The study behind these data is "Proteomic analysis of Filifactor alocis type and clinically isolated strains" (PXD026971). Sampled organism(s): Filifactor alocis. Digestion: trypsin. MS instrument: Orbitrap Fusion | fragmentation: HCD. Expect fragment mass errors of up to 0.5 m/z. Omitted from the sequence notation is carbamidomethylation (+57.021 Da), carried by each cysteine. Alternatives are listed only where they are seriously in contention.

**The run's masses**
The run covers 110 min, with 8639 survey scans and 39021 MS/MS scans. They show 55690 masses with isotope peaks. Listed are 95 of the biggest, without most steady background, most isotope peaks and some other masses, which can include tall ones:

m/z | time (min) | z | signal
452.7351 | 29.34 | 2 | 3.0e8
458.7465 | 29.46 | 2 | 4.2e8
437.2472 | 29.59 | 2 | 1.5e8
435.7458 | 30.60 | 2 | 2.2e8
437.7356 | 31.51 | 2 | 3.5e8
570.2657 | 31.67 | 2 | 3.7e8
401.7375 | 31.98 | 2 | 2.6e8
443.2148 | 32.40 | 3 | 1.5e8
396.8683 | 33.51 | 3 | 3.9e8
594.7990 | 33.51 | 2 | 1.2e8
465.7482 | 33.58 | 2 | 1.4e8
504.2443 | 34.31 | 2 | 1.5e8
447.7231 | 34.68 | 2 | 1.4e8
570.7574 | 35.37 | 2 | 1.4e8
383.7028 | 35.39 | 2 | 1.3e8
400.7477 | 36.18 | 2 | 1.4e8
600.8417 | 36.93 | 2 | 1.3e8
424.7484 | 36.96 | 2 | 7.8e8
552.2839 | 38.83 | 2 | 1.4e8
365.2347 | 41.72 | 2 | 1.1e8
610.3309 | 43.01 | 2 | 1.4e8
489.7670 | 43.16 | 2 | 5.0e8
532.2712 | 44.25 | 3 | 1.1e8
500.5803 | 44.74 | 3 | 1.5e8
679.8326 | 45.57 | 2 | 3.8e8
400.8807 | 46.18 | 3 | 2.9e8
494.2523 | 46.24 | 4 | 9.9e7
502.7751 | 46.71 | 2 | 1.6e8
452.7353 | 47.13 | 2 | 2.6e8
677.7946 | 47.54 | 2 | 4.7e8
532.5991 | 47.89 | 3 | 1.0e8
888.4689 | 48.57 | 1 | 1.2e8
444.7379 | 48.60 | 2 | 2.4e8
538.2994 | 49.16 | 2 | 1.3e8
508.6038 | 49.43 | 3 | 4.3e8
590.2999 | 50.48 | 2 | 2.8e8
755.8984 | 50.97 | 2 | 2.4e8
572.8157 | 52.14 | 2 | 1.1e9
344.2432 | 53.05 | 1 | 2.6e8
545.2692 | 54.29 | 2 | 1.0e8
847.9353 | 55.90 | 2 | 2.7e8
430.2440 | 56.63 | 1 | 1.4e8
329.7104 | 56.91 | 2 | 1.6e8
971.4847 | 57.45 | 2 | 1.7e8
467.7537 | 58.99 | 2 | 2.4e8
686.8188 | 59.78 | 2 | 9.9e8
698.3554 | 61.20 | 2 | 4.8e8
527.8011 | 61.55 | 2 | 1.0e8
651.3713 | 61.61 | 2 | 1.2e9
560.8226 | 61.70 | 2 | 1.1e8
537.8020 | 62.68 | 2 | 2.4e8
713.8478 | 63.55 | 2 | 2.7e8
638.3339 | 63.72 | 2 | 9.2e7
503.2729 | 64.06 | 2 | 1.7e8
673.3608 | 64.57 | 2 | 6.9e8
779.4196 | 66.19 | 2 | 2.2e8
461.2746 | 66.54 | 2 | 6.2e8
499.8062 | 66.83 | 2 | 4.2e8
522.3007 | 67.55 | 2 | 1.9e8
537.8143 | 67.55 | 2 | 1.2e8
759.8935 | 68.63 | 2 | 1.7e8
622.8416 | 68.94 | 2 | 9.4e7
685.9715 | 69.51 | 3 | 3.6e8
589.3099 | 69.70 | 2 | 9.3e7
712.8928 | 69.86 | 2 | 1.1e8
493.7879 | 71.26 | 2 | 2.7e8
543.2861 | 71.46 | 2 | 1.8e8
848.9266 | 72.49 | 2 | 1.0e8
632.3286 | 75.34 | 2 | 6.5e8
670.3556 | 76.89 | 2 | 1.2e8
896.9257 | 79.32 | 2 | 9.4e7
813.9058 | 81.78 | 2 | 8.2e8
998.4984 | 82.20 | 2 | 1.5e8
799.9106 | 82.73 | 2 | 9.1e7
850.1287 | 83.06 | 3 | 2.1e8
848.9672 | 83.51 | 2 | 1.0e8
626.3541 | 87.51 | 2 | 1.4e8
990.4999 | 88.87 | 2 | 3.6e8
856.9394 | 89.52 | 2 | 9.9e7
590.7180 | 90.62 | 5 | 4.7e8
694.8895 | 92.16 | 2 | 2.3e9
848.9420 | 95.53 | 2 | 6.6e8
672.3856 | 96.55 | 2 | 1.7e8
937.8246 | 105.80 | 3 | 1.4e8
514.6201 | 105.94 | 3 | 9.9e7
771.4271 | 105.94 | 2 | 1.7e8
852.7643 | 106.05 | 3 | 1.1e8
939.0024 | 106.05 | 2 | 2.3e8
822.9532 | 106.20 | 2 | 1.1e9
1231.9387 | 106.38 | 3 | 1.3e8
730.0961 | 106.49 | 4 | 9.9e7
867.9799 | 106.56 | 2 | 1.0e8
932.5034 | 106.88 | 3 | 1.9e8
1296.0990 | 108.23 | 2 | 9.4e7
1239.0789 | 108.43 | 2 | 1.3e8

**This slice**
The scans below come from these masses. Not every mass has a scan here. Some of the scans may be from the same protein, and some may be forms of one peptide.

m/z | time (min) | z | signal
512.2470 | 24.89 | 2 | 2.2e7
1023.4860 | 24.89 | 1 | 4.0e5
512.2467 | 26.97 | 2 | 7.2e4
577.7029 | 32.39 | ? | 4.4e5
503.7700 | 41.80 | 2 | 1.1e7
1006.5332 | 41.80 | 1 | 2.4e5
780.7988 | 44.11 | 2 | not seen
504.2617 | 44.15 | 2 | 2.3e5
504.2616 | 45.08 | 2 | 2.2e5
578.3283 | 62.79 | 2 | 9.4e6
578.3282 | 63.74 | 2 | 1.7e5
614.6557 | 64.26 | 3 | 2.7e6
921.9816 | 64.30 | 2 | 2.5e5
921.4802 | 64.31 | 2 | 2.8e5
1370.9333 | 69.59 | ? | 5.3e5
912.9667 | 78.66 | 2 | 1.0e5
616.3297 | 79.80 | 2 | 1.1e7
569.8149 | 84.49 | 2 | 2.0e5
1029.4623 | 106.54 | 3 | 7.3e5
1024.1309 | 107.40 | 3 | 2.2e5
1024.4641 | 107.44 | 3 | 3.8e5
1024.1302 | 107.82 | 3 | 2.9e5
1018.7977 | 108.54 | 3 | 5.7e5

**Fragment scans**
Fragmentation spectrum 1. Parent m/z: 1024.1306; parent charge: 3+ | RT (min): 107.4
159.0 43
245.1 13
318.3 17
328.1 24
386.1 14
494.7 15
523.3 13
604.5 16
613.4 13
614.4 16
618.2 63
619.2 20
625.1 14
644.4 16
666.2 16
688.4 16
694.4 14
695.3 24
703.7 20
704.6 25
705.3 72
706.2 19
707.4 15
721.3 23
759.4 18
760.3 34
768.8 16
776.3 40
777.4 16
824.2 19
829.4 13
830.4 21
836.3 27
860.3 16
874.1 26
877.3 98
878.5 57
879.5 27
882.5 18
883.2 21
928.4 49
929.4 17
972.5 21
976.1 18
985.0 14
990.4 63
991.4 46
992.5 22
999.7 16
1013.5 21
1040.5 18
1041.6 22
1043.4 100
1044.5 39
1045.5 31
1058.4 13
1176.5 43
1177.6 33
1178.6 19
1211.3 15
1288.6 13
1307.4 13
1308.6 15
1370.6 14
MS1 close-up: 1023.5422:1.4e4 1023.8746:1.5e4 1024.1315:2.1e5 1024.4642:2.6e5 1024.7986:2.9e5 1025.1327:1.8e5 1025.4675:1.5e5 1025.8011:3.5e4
Candidate sequences:
1) HGWIGDYVDPM[Oxidation]TFLDMWITASGNNDAK (highly likely, 95%)
Source protein: ABC transporter, substrate-binding protein, family 5 (HMPREF0389_00804, D6GQ29)
Ions assigned: y6 at 618.2, y7 at 705.3, y8 at 776.3, y9 at 877.3, y10 at 990.4, y11 at 1176.5, y12 at 1307.4, b6 at 666.2, b7 at 829.4, b8 at 928.4, b9 at 1043.4, b11++ at 644.4, b15++ at 882.5, y9-NH3 at 860.3, y10-H2O at 972.5, b12-H2O at 1370.6, imm(W) at 159.0, y6 M+1 at 619.2, y7 M+1 at 706.2, y8 M+1 at 777.4, y9 M+1 at 878.5, b8 M+1 at 929.4, y10 M+1 at 991.4, b9 M+1 at 1044.5, y11 M+1 at 1177.6

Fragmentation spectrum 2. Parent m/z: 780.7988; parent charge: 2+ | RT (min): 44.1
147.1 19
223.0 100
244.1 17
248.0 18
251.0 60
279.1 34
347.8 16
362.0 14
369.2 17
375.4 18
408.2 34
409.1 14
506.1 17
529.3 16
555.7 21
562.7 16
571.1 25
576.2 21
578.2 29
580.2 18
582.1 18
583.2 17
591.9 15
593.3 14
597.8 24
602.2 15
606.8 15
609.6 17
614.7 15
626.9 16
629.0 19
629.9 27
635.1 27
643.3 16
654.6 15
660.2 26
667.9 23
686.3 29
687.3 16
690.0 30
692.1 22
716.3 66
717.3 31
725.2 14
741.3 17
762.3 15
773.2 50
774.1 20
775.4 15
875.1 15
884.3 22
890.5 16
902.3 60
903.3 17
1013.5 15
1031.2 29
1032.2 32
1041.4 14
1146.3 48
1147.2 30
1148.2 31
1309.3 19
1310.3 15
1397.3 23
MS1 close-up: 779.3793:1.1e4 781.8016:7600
Candidate sequences: no confident match

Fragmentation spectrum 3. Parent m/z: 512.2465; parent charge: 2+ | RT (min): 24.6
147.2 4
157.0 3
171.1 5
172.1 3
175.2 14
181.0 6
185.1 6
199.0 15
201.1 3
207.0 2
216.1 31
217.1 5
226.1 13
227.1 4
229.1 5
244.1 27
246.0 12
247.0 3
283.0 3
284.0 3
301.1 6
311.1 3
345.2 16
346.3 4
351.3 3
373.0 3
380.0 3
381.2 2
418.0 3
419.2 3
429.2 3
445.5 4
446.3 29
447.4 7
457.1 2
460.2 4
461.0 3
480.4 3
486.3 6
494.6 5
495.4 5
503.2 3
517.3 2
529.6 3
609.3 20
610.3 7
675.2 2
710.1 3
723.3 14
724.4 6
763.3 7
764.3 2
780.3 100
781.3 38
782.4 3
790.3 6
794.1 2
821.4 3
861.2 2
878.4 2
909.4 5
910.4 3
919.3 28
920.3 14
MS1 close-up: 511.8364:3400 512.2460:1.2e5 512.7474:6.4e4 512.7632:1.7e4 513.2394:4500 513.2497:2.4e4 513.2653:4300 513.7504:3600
Candidate sequences:
1) NEGNYTVAR (almost certain, 99%)
Source protein: ABC transporter, substrate-binding protein, family 5 (HMPREF0389_00804, D6GQ29)
Ions assigned: y1 at 175.2, y2 at 246.0, y3 at 345.2, y4 at 446.3, y5 at 609.3, y6 at 723.3, y7 at 780.3, y8 at 909.4, b2 at 244.1, b3 at 301.1, y1-H2O at 157.0, y2-NH3 at 229.1, y7-NH3 at 763.3, b2-H2O at 226.1, b3-H2O at 283.0, b3-NH3 at 284.0, a2 at 216.1, a8 at 821.4, y4 M+1 at 447.4, y5 M+1 at 610.3, y6 M+1 at 724.4, y7-NH3 M+1 at 764.3, y7 M+1 at 781.3, y8 M+1 at 910.4

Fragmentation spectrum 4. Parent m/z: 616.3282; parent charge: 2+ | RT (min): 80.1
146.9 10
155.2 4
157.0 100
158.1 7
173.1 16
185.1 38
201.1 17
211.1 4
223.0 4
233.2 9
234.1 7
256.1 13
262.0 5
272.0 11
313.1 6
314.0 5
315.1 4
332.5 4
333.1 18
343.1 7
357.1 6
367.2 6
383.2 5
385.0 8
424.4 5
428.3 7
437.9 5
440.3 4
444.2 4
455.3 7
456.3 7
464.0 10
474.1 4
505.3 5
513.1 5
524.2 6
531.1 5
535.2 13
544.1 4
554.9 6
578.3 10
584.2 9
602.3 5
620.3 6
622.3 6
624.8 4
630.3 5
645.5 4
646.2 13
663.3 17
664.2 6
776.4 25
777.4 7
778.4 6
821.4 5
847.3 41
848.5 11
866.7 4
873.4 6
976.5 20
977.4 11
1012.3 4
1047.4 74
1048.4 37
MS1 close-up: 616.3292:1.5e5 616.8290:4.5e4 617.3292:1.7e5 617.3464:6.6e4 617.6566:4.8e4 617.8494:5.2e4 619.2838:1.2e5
Candidate sequences:
1) AIAEAIQAMWK (almost certain, 99%)
Source protein: ABC transporter, substrate-binding protein, family 5 (HMPREF0389_00804, D6GQ29)
Ions assigned: y1 at 146.9, y2 at 333.1, y4 at 535.2, y5 at 663.3, y6 at 776.4, y7 at 847.3, y8 at 976.5, y9 at 1047.4, y9++ at 524.2, b2 at 185.1, b3 at 256.1, y5-NH3 at 646.2, b4-H2O at 367.2, a2 at 157.0, a4 at 357.1, y5 M+1 at 664.2, y6 M+1 at 777.4, y7 M+1 at 848.5, y8 M+1 at 977.4, y9 M+1 at 1048.4

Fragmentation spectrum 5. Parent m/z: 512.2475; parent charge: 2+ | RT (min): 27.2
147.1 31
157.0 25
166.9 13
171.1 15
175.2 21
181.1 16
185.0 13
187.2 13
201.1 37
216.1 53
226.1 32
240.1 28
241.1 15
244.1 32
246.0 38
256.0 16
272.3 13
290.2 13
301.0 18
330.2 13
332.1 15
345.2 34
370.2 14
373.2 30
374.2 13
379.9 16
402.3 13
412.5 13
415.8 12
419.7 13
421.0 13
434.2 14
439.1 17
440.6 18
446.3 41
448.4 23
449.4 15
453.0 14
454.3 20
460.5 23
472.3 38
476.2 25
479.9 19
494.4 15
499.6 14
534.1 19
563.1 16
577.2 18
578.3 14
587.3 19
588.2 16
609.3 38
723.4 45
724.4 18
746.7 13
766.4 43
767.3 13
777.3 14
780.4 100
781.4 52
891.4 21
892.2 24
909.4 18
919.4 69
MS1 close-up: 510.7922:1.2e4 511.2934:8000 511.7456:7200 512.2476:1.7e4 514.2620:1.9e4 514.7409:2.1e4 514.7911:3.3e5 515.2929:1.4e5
Same precursor as scan 3, but 3 min later. The peaks in common include scan 3's y1, y2, y3, y4, y5, y6, y7 and y8.
Candidate sequences:
1) NEGNYTVAR (almost certain, 99%)
Source protein: ABC transporter, substrate-binding protein, family 5 (HMPREF0389_00804, D6GQ29)
Ions assigned: y1 at 175.2, y2 at 246.0, y3 at 345.2, y4 at 446.3, y5 at 609.3, y6 at 723.4, y7 at 780.4, y8 at 909.4, b2 at 244.1, b3 at 301.0, b2-H2O at 226.1, a2 at 216.1, y6 M+1 at 724.4, y7 M+1 at 781.4

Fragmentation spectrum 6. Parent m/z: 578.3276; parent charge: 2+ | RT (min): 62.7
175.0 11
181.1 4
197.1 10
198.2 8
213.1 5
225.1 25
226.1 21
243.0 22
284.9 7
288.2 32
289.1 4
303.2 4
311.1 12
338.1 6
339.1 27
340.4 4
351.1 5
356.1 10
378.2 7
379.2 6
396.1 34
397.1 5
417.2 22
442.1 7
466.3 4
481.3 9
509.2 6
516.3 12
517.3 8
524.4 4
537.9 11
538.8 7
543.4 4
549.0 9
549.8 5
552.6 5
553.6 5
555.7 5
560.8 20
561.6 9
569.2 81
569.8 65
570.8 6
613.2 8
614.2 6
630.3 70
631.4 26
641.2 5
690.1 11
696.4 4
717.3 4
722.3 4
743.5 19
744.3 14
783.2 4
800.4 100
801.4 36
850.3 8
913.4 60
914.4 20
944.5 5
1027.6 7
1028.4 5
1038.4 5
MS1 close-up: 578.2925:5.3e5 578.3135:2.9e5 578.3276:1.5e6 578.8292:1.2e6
Candidate sequences:
1) QNLGINVELR (almost certain, 99%)
Source protein: ABC transporter, substrate-binding protein, family 5 (HMPREF0389_00804, D6GQ29)
Ions assigned: y1 at 175.0, y2 at 288.2, y3 at 417.2, y4 at 516.3, y5 at 630.3, y6 at 743.5, y7 at 800.4, y8 at 913.4, y9 at 1027.6, b2 at 243.0, b3 at 356.1, y5-NH3 at 613.2, b2-H2O at 225.1, b3-H2O at 338.1, b3-NH3 at 339.1, b4-NH3 at 396.1, b5-NH3 at 509.2, b7-NH3 at 722.3, b8-H2O at 850.3, prec-H2O++ at 569.2, b4-NH3 M+1 at 397.1, y5 M+1 at 631.4, y7 M+1 at 801.4, y8 M+1 at 914.4, y9 M+1 at 1028.4

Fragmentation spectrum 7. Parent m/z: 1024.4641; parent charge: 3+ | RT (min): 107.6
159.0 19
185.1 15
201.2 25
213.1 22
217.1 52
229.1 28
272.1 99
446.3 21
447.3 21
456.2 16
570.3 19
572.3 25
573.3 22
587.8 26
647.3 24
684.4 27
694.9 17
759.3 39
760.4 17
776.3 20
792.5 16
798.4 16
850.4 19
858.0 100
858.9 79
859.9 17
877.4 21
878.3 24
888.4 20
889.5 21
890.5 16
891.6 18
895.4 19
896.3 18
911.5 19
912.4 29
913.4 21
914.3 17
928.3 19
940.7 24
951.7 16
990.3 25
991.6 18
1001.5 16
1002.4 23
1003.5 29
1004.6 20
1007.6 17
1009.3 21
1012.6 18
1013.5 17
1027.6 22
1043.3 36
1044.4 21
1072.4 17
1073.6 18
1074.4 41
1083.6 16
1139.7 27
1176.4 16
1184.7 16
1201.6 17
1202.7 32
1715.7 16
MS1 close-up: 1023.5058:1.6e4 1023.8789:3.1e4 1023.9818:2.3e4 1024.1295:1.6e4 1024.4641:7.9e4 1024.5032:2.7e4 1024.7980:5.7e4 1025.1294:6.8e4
Candidate sequences:
1) HGWIGDYVDPM[Oxidation]TFLDMWITASGNNDAK with an M+1 precursor (about even, 45%)
2) HGWIGDYVDPMTFLDM[Oxidation]WITASGNNDAK with an M+1 precursor (about even, 45%)
The doubt is over which residue is modified.
Source protein: ABC transporter, substrate-binding protein, family 5 (HMPREF0389_00804, D6GQ29)
Ions assigned for the leading candidate: y8 at 776.3, y9 at 877.4, y10 at 990.3, y11 at 1176.4, y19++ at 1072.4, y21++ at 1202.7, b8 at 928.3, b9 at 1043.3, b12++ at 694.9, y2-NH3 at 201.2, imm(W) at 159.0, b9 M+1 at 1044.4

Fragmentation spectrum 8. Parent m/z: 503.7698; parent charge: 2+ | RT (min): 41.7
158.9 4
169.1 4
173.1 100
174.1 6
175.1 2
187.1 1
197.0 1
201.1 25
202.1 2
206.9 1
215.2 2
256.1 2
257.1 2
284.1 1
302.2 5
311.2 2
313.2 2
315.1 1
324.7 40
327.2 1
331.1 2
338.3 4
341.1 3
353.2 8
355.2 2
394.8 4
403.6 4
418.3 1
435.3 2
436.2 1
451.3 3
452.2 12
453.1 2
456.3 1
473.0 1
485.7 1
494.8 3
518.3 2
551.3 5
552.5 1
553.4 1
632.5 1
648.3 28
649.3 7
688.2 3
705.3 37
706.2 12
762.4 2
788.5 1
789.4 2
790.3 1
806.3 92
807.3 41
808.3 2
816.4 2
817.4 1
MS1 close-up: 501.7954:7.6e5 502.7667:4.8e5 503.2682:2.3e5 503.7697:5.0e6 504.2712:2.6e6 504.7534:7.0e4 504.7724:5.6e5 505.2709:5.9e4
Candidate sequences:
1) SITGPVNYR (almost certain, 99%)
Source protein: ABC transporter, substrate-binding protein, family 5 (HMPREF0389_00804, D6GQ29)
Ions assigned: y2 at 338.3, y3 at 452.2, y4 at 551.3, y5 at 648.3, y5++ at 324.7, y6 at 705.3, y6++ at 353.2, y7 at 806.3, b2 at 201.1, b3 at 302.2, y7-NH3 at 789.4, y8-H2O++ at 451.3, b4-H2O at 341.1, a2 at 173.1, prec-H2O++ at 494.8, y3 M+1 at 453.1, y4 M+1 at 552.5, y5 M+1 at 649.3, y6 M+1 at 706.2, y7-NH3 M+1 at 790.3, y7 M+1 at 807.3

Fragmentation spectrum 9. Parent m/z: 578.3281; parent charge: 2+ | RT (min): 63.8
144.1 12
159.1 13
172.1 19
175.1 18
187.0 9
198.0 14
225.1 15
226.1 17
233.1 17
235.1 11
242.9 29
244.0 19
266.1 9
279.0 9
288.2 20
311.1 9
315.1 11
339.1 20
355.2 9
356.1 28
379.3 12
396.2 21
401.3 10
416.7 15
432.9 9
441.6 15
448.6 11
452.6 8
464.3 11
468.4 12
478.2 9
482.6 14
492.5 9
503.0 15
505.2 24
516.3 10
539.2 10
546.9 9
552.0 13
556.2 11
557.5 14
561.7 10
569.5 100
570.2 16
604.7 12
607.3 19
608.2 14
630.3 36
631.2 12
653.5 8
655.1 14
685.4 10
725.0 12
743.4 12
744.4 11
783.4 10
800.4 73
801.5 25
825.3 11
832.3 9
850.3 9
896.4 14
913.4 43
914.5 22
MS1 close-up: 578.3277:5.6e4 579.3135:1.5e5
Same precursor as scan 6. Recurring here: that scan's b3, y1, y2, y4, y5, y6, y7 and y8.
Candidate sequences:
1) QNLGINVELR (almost certain, 99%)
Source protein: ABC transporter, substrate-binding protein, family 5 (HMPREF0389_00804, D6GQ29)
Ions assigned: y1 at 175.1, y2 at 288.2, y4 at 516.3, y5 at 630.3, y6 at 743.4, y7 at 800.4, y8 at 913.4, b2 at 242.9, b3 at 356.1, y7-NH3 at 783.4, y8-NH3 at 896.4, b2-H2O at 225.1, b2-NH3 at 226.1, b3-NH3 at 339.1, b4-NH3 at 396.2, prec-H2O++ at 569.5, y5 M+1 at 631.2, y7 M+1 at 801.5, y8 M+1 at 914.5

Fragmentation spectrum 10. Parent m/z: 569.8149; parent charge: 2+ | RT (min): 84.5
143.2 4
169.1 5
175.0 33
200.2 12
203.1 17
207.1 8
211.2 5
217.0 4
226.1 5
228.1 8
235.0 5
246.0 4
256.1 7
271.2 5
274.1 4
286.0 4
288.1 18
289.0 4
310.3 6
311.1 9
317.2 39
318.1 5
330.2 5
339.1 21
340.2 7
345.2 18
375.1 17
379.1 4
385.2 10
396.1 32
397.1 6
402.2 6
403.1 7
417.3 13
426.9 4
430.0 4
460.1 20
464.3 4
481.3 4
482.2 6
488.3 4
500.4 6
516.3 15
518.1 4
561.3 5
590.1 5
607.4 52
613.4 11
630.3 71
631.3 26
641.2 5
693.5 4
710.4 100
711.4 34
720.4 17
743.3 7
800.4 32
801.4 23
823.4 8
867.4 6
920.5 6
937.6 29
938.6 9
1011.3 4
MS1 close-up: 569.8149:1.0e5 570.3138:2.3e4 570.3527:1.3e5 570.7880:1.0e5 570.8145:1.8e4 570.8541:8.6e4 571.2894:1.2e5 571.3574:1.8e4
Against scan 6, the neutral mass is about 17.03 Da lighter. The peaks in common include that scan's y1, y2, y3, y4, y5, y6 and y7. Shifted by that mass: that scan's b2 to 226.1, b3 to 339.1.
Candidate sequences:
1) [Gln->pyro-Glu]-QNLGINVELR (almost certain, 99%)
Source protein: ABC transporter, substrate-binding protein, family 5 (HMPREF0389_00804, D6GQ29)
Ions assigned: y1 at 175.0, y2 at 288.1, y3 at 417.3, y4 at 516.3, y5 at 630.3, y6 at 743.3, y7 at 800.4, b2 at 226.1, b3 at 339.1, b4 at 396.1, y5-NH3 at 613.4, b4-NH3 at 379.1, a3 at 311.1, a8 at 823.4, b4 M+1 at 397.1, y5 M+1 at 631.3

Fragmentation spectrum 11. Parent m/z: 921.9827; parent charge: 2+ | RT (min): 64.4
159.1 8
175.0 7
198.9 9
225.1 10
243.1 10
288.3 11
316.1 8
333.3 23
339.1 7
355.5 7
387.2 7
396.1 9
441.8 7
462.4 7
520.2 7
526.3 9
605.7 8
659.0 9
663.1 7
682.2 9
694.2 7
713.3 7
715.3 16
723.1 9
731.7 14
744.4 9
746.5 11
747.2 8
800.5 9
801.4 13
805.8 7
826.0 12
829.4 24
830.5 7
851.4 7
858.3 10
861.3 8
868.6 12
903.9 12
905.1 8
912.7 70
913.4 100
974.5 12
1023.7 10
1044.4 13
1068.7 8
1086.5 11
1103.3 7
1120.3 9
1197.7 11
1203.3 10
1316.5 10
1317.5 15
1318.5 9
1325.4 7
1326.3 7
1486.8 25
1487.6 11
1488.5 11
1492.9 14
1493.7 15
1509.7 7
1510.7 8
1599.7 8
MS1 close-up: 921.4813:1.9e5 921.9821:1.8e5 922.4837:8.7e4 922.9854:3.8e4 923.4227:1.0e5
Candidate sequences:
1) QNLGINVELRNEEWK with an M+1 precursor (almost certain, 99%)
Source protein: ABC transporter, substrate-binding protein, family 5 (HMPREF0389_00804, D6GQ29)
Ions assigned: y2 at 333.3, y3 at 462.4, y6 at 861.3, y7 at 974.5, y10 at 1316.5, y10++ at 659.0, y11++ at 715.3, y12 at 1486.8, y13 at 1599.7, y13++ at 800.5, b2 at 243.1, b5 at 526.3, b8 at 868.6, b13 at 1509.7, y2-NH3 at 316.1, b2-H2O at 225.1, b3-NH3 at 339.1, b4-NH3 at 396.1, b8-NH3 at 851.4, b13-NH3 at 1492.9, prec-H2O++ at 912.7, prec-NH3++ at 913.4, imm(W) at 159.1, y12 M+1 at 1487.6, b13-NH3 M+1 at 1493.7, b13 M+1 at 1510.7

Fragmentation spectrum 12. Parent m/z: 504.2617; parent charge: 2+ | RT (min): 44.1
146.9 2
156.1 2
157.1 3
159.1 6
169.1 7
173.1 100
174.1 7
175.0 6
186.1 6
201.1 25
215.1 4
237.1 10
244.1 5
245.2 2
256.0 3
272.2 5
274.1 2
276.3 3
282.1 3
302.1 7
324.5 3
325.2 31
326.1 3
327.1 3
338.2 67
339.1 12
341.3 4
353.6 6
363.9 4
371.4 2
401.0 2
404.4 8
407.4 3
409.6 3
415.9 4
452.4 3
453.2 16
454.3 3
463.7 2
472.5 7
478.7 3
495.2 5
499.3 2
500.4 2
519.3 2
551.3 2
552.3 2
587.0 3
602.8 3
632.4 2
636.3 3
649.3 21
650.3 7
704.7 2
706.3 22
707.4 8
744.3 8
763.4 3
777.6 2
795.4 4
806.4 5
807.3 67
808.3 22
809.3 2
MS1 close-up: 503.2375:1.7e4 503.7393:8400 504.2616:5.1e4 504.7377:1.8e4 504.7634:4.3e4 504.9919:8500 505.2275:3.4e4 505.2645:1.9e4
Relative to scan 8, the neutral mass is about 0.98 Da heavier. The peaks in common include that scan's b2, b3, y2 and y5++.
Candidate sequences:
1) SITGPVN[Deamidated]YR (almost certain, 98%)
Source protein: ABC transporter, substrate-binding protein, family 5 (HMPREF0389_00804, D6GQ29)
Ions assigned: y2 at 338.2, y3 at 453.2, y5 at 649.3, y5++ at 325.2, y6 at 706.3, y7 at 807.3, y7++ at 404.4, b2 at 201.1, b3 at 302.1, y1-H2O at 157.1, a2 at 173.1, a3 at 274.1, y3 M+1 at 454.3, y5 M+1 at 650.3, y6 M+1 at 707.4, y7 M+1 at 808.3

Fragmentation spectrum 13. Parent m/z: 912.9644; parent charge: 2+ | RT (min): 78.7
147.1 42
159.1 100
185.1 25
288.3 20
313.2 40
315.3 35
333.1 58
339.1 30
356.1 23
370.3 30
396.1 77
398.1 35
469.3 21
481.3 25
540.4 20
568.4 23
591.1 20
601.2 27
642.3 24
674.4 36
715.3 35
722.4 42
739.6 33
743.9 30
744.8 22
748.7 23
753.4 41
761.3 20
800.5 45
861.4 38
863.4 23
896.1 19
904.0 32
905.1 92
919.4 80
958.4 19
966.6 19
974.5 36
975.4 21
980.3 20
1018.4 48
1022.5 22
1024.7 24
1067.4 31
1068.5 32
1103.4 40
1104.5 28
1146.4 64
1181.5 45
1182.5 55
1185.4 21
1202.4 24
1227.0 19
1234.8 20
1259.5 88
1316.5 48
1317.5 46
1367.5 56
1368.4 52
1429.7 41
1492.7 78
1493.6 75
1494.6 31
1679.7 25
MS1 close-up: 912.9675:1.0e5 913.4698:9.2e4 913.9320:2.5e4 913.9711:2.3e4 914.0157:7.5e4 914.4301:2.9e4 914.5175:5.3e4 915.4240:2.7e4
Against scan 10, this peptide measures about 686.30 Da heavier. Shared peaks include scan 10's b3 and b4. Shifted by that mass: scan 10's y1 to 861.4 (y6 here), y2 to 974.5 (y7 here), y3 to 1103.4 (y8 here), y4 to 1202.4 (y9 here), y5 to 1316.5 (y10 here).
Candidate sequences:
1) [Gln->pyro-Glu]-QNLGINVELRNEEWK (almost certain, 99%)
Source protein: ABC transporter, substrate-binding protein, family 5 (HMPREF0389_00804, D6GQ29)
Ions assigned: y1 at 147.1, y2 at 333.1, y4 at 591.1, y6 at 861.4, y7 at 974.5, y8 at 1103.4, y9 at 1202.4, y10 at 1316.5, y11 at 1429.7, y11++ at 715.3, y12++ at 743.9, y13++ at 800.5, b3 at 339.1, b4 at 396.1, b7 at 722.4, b13 at 1492.7, y9-NH3 at 1185.4, a5 at 481.3, prec-H2O++ at 904.0, imm(W) at 159.1, y7 M+1 at 975.4, y8 M+1 at 1104.5, y10 M+1 at 1317.5, b13 M+1 at 1493.6

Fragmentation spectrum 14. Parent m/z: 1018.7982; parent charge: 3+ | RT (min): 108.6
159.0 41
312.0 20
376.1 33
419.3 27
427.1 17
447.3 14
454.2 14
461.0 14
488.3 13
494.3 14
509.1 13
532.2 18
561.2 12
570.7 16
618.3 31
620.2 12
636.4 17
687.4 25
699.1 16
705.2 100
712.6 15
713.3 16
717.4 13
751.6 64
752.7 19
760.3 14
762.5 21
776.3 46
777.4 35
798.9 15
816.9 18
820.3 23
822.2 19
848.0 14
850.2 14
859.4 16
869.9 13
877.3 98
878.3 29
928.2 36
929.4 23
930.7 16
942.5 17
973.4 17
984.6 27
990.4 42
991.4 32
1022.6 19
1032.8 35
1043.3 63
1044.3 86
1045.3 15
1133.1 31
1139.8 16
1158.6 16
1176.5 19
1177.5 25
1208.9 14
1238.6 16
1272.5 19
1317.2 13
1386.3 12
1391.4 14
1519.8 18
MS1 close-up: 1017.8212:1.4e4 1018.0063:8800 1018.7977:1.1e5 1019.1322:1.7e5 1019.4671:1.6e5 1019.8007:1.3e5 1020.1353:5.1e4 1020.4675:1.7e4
Relative to scan 1, this peptide measures about 16.00 Da lighter. The peaks in common include that scan's b9, y6, y7, y8, y9, y10 and y11. Shifted by that mass, divided by the ion's charge: that scan's b11++ to 636.4.
Candidate sequences:
1) HGWIGDYVDPMTFLDMWITASGNNDAK (almost certain, 99%)
Source protein: ABC transporter, substrate-binding protein, family 5 (HMPREF0389_00804, D6GQ29)
Ions assigned: y4 at 447.3, y5 at 561.2, y6 at 618.3, y7 at 705.2, y8 at 776.3, y9 at 877.3, y10 at 990.4, y11 at 1176.5, b4 at 494.3, b9 at 1043.3, b10++ at 570.7, b11++ at 636.4, b13++ at 760.3, b14++ at 816.9, b17++ at 1032.8, y9-H2O at 859.4, y10-NH3 at 973.4, y11-H2O at 1158.6, b22-H2O++ at 1238.6, imm(W) at 159.0, y9 M+1 at 878.3, y10 M+1 at 991.4

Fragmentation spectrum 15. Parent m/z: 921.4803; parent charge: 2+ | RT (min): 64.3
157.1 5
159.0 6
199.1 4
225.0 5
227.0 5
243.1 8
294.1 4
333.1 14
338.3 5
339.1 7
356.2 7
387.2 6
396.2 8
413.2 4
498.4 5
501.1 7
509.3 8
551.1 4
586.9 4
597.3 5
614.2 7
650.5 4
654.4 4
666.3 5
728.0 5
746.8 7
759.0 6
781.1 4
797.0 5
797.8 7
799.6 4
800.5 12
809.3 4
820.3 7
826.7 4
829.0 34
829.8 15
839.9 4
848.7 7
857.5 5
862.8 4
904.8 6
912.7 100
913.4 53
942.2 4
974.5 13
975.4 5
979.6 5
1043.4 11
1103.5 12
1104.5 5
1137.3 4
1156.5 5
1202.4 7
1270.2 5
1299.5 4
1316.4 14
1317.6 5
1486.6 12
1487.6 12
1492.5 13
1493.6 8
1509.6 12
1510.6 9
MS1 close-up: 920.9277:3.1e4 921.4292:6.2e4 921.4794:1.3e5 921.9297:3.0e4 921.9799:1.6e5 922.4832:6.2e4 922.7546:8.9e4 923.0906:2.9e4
Compared with scan 13, this peptide measures about 17.03 Da heavier. Recurring here: that scan's y2, y7, y8, y10 and y13++. Moved by the same mass: scan 13's b3 to 356.2, b4 to 413.2, b13 to 1509.6.
Candidate sequences:
1) QNLGINVELRNEEWK (almost certain, 99%)
Source protein: ABC transporter, substrate-binding protein, family 5 (HMPREF0389_00804, D6GQ29)
Ions assigned: y2 at 333.1, y7 at 974.5, y8 at 1103.5, y10 at 1316.4, y12 at 1486.6, y13++ at 800.5, y14++ at 857.5, b2 at 243.1, b3 at 356.2, b4 at 413.2, b13 at 1509.6, y10-NH3 at 1299.5, b2-H2O at 225.0, b3-NH3 at 339.1, b4-NH3 at 396.2, b5-NH3 at 509.3, b13-NH3 at 1492.5, prec-H2O++ at 912.7, prec-NH3++ at 913.4, imm(W) at 159.0, y7 M+1 at 975.4, y8 M+1 at 1104.5, y10 M+1 at 1317.6, y12 M+1 at 1487.6, b13-NH3 M+1 at 1493.6, b13 M+1 at 1510.6

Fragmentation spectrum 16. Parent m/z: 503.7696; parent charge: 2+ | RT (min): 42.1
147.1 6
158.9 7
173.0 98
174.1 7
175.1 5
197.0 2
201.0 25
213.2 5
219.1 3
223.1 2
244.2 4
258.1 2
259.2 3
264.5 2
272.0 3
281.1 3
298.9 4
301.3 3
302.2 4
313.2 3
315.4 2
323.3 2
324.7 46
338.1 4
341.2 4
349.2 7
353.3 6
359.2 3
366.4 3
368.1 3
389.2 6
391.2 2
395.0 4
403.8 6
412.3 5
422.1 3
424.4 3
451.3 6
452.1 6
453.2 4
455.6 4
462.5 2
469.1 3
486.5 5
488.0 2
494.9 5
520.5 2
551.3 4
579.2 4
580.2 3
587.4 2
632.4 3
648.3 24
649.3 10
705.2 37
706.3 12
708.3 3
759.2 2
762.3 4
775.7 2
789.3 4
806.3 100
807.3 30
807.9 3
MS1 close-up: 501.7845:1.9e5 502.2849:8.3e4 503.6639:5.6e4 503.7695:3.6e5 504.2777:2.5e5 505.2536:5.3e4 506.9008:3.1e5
The same precursor as scan 8 and at about the same time. The peaks in common include that scan's b2, b3, y2, y3, y5, y5++, y6 and y7.
Candidate sequences:
1) SITGPVNYR (almost certain, 99%)
Source protein: ABC transporter, substrate-binding protein, family 5 (HMPREF0389_00804, D6GQ29)
Ions assigned: y2 at 338.1, y3 at 452.1, y5 at 648.3, y5++ at 324.7, y6 at 705.2, y7 at 806.3, b2 at 201.0, b3 at 302.2, y7-NH3 at 789.3, b4-H2O at 341.2, a2 at 173.0, y5 M+1 at 649.3, y6 M+1 at 706.3, y7 M+1 at 807.3

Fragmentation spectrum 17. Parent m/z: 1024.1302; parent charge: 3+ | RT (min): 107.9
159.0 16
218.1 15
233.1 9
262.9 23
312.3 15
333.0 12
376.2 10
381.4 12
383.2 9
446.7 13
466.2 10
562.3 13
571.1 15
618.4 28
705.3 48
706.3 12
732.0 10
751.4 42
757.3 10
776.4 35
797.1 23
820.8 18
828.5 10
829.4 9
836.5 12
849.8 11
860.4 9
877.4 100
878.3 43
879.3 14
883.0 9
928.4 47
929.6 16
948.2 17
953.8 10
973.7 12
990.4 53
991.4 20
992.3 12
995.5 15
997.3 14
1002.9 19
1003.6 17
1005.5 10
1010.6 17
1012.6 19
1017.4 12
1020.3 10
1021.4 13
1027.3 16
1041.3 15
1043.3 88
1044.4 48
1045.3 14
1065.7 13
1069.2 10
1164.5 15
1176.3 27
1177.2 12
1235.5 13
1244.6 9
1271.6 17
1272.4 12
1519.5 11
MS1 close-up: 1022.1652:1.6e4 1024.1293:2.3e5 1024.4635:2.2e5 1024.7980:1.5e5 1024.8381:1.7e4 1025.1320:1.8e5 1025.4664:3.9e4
The same precursor as scan 1 and at about the same time. A modification may sit on another residue here, which would move the fragments between the two sites. Shared peaks include that scan's b8, b9, y6, y7, y8, y9 and y10.
Candidate sequences:
1) HGWIGDYVDPMTFLDM[Oxidation]WITASGNNDAK (highly likely, 95%)
Source protein: ABC transporter, substrate-binding protein, family 5 (HMPREF0389_00804, D6GQ29)
Ions assigned: y2 at 218.1, y6 at 618.4, y7 at 705.3, y8 at 776.4, y9 at 877.4, y10 at 990.4, y15++ at 849.8, b8 at 928.4, b9 at 1043.3, b11 at 1271.6, b13 at 1519.5, b16++ at 948.2, b17++ at 1041.3, y18-H2O++ at 1005.5, b13-H2O++ at 751.4, a4 at 466.2, imm(W) at 159.0, y7 M+1 at 706.3, y9 M+1 at 878.3, b8 M+1 at 929.6, y10 M+1 at 991.4, b9 M+1 at 1044.4, b11 M+1 at 1272.4

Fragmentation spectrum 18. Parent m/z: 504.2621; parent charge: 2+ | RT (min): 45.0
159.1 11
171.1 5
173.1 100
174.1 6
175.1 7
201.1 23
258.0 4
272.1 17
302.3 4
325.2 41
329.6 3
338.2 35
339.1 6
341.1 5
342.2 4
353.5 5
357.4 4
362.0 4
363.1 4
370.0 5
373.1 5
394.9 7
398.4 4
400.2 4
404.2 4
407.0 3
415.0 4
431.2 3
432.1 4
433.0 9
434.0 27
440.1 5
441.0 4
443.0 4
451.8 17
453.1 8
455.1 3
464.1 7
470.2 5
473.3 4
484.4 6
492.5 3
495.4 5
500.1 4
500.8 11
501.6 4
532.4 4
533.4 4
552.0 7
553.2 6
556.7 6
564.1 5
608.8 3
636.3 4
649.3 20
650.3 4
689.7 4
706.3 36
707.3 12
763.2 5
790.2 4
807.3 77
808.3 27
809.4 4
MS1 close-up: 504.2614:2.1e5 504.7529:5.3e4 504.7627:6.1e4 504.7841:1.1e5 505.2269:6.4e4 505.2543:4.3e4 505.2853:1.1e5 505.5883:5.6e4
Same precursor as scan 12. The peaks in common include scan 12's b2, b3, y2, y3, y5, y5++, y6 and y7.
Candidate sequences:
1) SITGPVN[Deamidated]YR (highly likely, 95%)
Source protein: ABC transporter, substrate-binding protein, family 5 (HMPREF0389_00804, D6GQ29)
Ions assigned: y1 at 175.1, y2 at 338.2, y3 at 453.1, y5 at 649.3, y5++ at 325.2, y6 at 706.3, y7 at 807.3, b2 at 201.1, b3 at 302.3, y8-H2O++ at 451.8, b4-H2O at 341.1, a2 at 173.1, y5 M+1 at 650.3, y6 M+1 at 707.3, y7 M+1 at 808.3

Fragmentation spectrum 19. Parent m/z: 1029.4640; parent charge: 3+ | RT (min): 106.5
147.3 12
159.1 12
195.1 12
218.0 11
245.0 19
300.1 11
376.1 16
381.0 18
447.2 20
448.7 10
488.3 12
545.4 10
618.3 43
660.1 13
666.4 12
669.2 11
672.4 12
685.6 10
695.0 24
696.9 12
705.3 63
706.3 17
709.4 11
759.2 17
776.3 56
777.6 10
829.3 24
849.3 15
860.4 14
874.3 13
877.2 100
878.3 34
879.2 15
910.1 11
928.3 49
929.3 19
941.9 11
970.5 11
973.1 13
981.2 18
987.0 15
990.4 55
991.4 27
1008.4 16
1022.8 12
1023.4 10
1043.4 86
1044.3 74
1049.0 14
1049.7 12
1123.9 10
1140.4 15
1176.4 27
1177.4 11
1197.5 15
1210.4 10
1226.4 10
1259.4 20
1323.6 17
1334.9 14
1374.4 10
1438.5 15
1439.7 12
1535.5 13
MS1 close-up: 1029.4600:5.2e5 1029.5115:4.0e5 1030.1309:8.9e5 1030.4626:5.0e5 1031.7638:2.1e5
Against scan 1, the neutral mass is about 16.00 Da heavier. Recurring here: that scan's b8, b9, y6, y7, y8, y9, y10 and y11. Moved by the same mass: scan 1's y12 to 1323.6.
Candidate sequences:
1) HGWIGDYVDPM[Oxidation]TFLDM[Oxidation]WITASGNNDAK (almost certain, 99%)
Source protein: ABC transporter, substrate-binding protein, family 5 (HMPREF0389_00804, D6GQ29)
Ions assigned: y2 at 218.0, y4 at 447.2, y6 at 618.3, y7 at 705.3, y8 at 776.3, y9 at 877.2, y10 at 990.4, y11 at 1176.4, y12 at 1323.6, y13 at 1438.5, b2 at 195.1, b3 at 381.0, b7 at 829.3, b8 at 928.3, b9 at 1043.4, b10 at 1140.4, b12++ at 695.0, b13 at 1535.5, b17++ at 1049.0, y8-NH3 or b13-H2O++ at 759.2, prec-H2O+++ at 1023.4, imm(W) at 159.1, y7 M+1 at 706.3, y9 M+1 at 878.3, b8 M+1 at 929.3, y10 M+1 at 991.4, y11 M+1 at 1177.4, y13 M+1 at 1439.7

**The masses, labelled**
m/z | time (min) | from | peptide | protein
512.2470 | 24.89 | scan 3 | NEGNYTVAR | ABC transporter, substrate-binding protein, family 5 (D6GQ29)
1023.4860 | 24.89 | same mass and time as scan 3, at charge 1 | NEGNYTVAR | ABC transporter, substrate-binding protein, family 5 (D6GQ29)
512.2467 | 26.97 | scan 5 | NEGNYTVAR | ABC transporter, substrate-binding protein, family 5 (D6GQ29)
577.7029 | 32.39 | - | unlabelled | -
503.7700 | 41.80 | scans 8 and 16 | SITGPVNYR | ABC transporter, substrate-binding protein, family 5 (D6GQ29)
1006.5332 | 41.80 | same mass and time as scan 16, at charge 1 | SITGPVNYR | ABC transporter, substrate-binding protein, family 5 (D6GQ29)
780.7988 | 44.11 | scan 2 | unlabelled | -
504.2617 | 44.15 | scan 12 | SITGPVN[Deamidated]YR | ABC transporter, substrate-binding protein, family 5 (D6GQ29)
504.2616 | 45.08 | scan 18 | SITGPVN[Deamidated]YR | ABC transporter, substrate-binding protein, family 5 (D6GQ29)
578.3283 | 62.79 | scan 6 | QNLGINVELR | ABC transporter, substrate-binding protein, family 5 (D6GQ29)
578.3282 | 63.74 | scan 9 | QNLGINVELR | ABC transporter, substrate-binding protein, family 5 (D6GQ29)
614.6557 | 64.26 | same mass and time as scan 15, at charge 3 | QNLGINVELRNEEWK | ABC transporter, substrate-binding protein, family 5 (D6GQ29)
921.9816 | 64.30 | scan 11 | QNLGINVELRNEEWK with an M+1 precursor | ABC transporter, substrate-binding protein, family 5 (D6GQ29)
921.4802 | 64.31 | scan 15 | QNLGINVELRNEEWK | ABC transporter, substrate-binding protein, family 5 (D6GQ29)
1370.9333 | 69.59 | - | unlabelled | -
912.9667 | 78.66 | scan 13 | [Gln->pyro-Glu]-QNLGINVELRNEEWK | ABC transporter, substrate-binding protein, family 5 (D6GQ29)
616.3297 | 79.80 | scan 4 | AIAEAIQAMWK | ABC transporter, substrate-binding protein, family 5 (D6GQ29)
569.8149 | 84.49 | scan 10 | [Gln->pyro-Glu]-QNLGINVELR | ABC transporter, substrate-binding protein, family 5 (D6GQ29)
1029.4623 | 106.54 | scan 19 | HGWIGDYVDPM[Oxidation]TFLDM[Oxidation]WITASGNNDAK | ABC transporter, substrate-binding protein, family 5 (D6GQ29)
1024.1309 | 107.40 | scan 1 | HGWIGDYVDPM[Oxidation]TFLDMWITASGNNDAK | ABC transporter, substrate-binding protein, family 5 (D6GQ29)
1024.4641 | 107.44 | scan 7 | HGWIGDYVDPM[Oxidation]TFLDMWITASGNNDAK with an M+1 precursor (site uncertain) | ABC transporter, substrate-binding protein, family 5 (D6GQ29)
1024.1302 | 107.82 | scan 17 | HGWIGDYVDPMTFLDM[Oxidation]WITASGNNDAK | ABC transporter, substrate-binding protein, family 5 (D6GQ29)
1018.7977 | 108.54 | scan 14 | HGWIGDYVDPMTFLDMWITASGNNDAK | ABC transporter, substrate-binding protein, family 5 (D6GQ29)

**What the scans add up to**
- Scans 1, 3, 4, 5, 6, 7, 8, 9, 10, 11, 12, 13, 14, 15, 16, 17, 18 and 19: 6 peptides of ABC transporter, substrate-binding protein, family 5 (HMPREF0389_00804, D6GQ29). These scans cover residues 402-427, 434-469 and 529-537 of its 543 residues.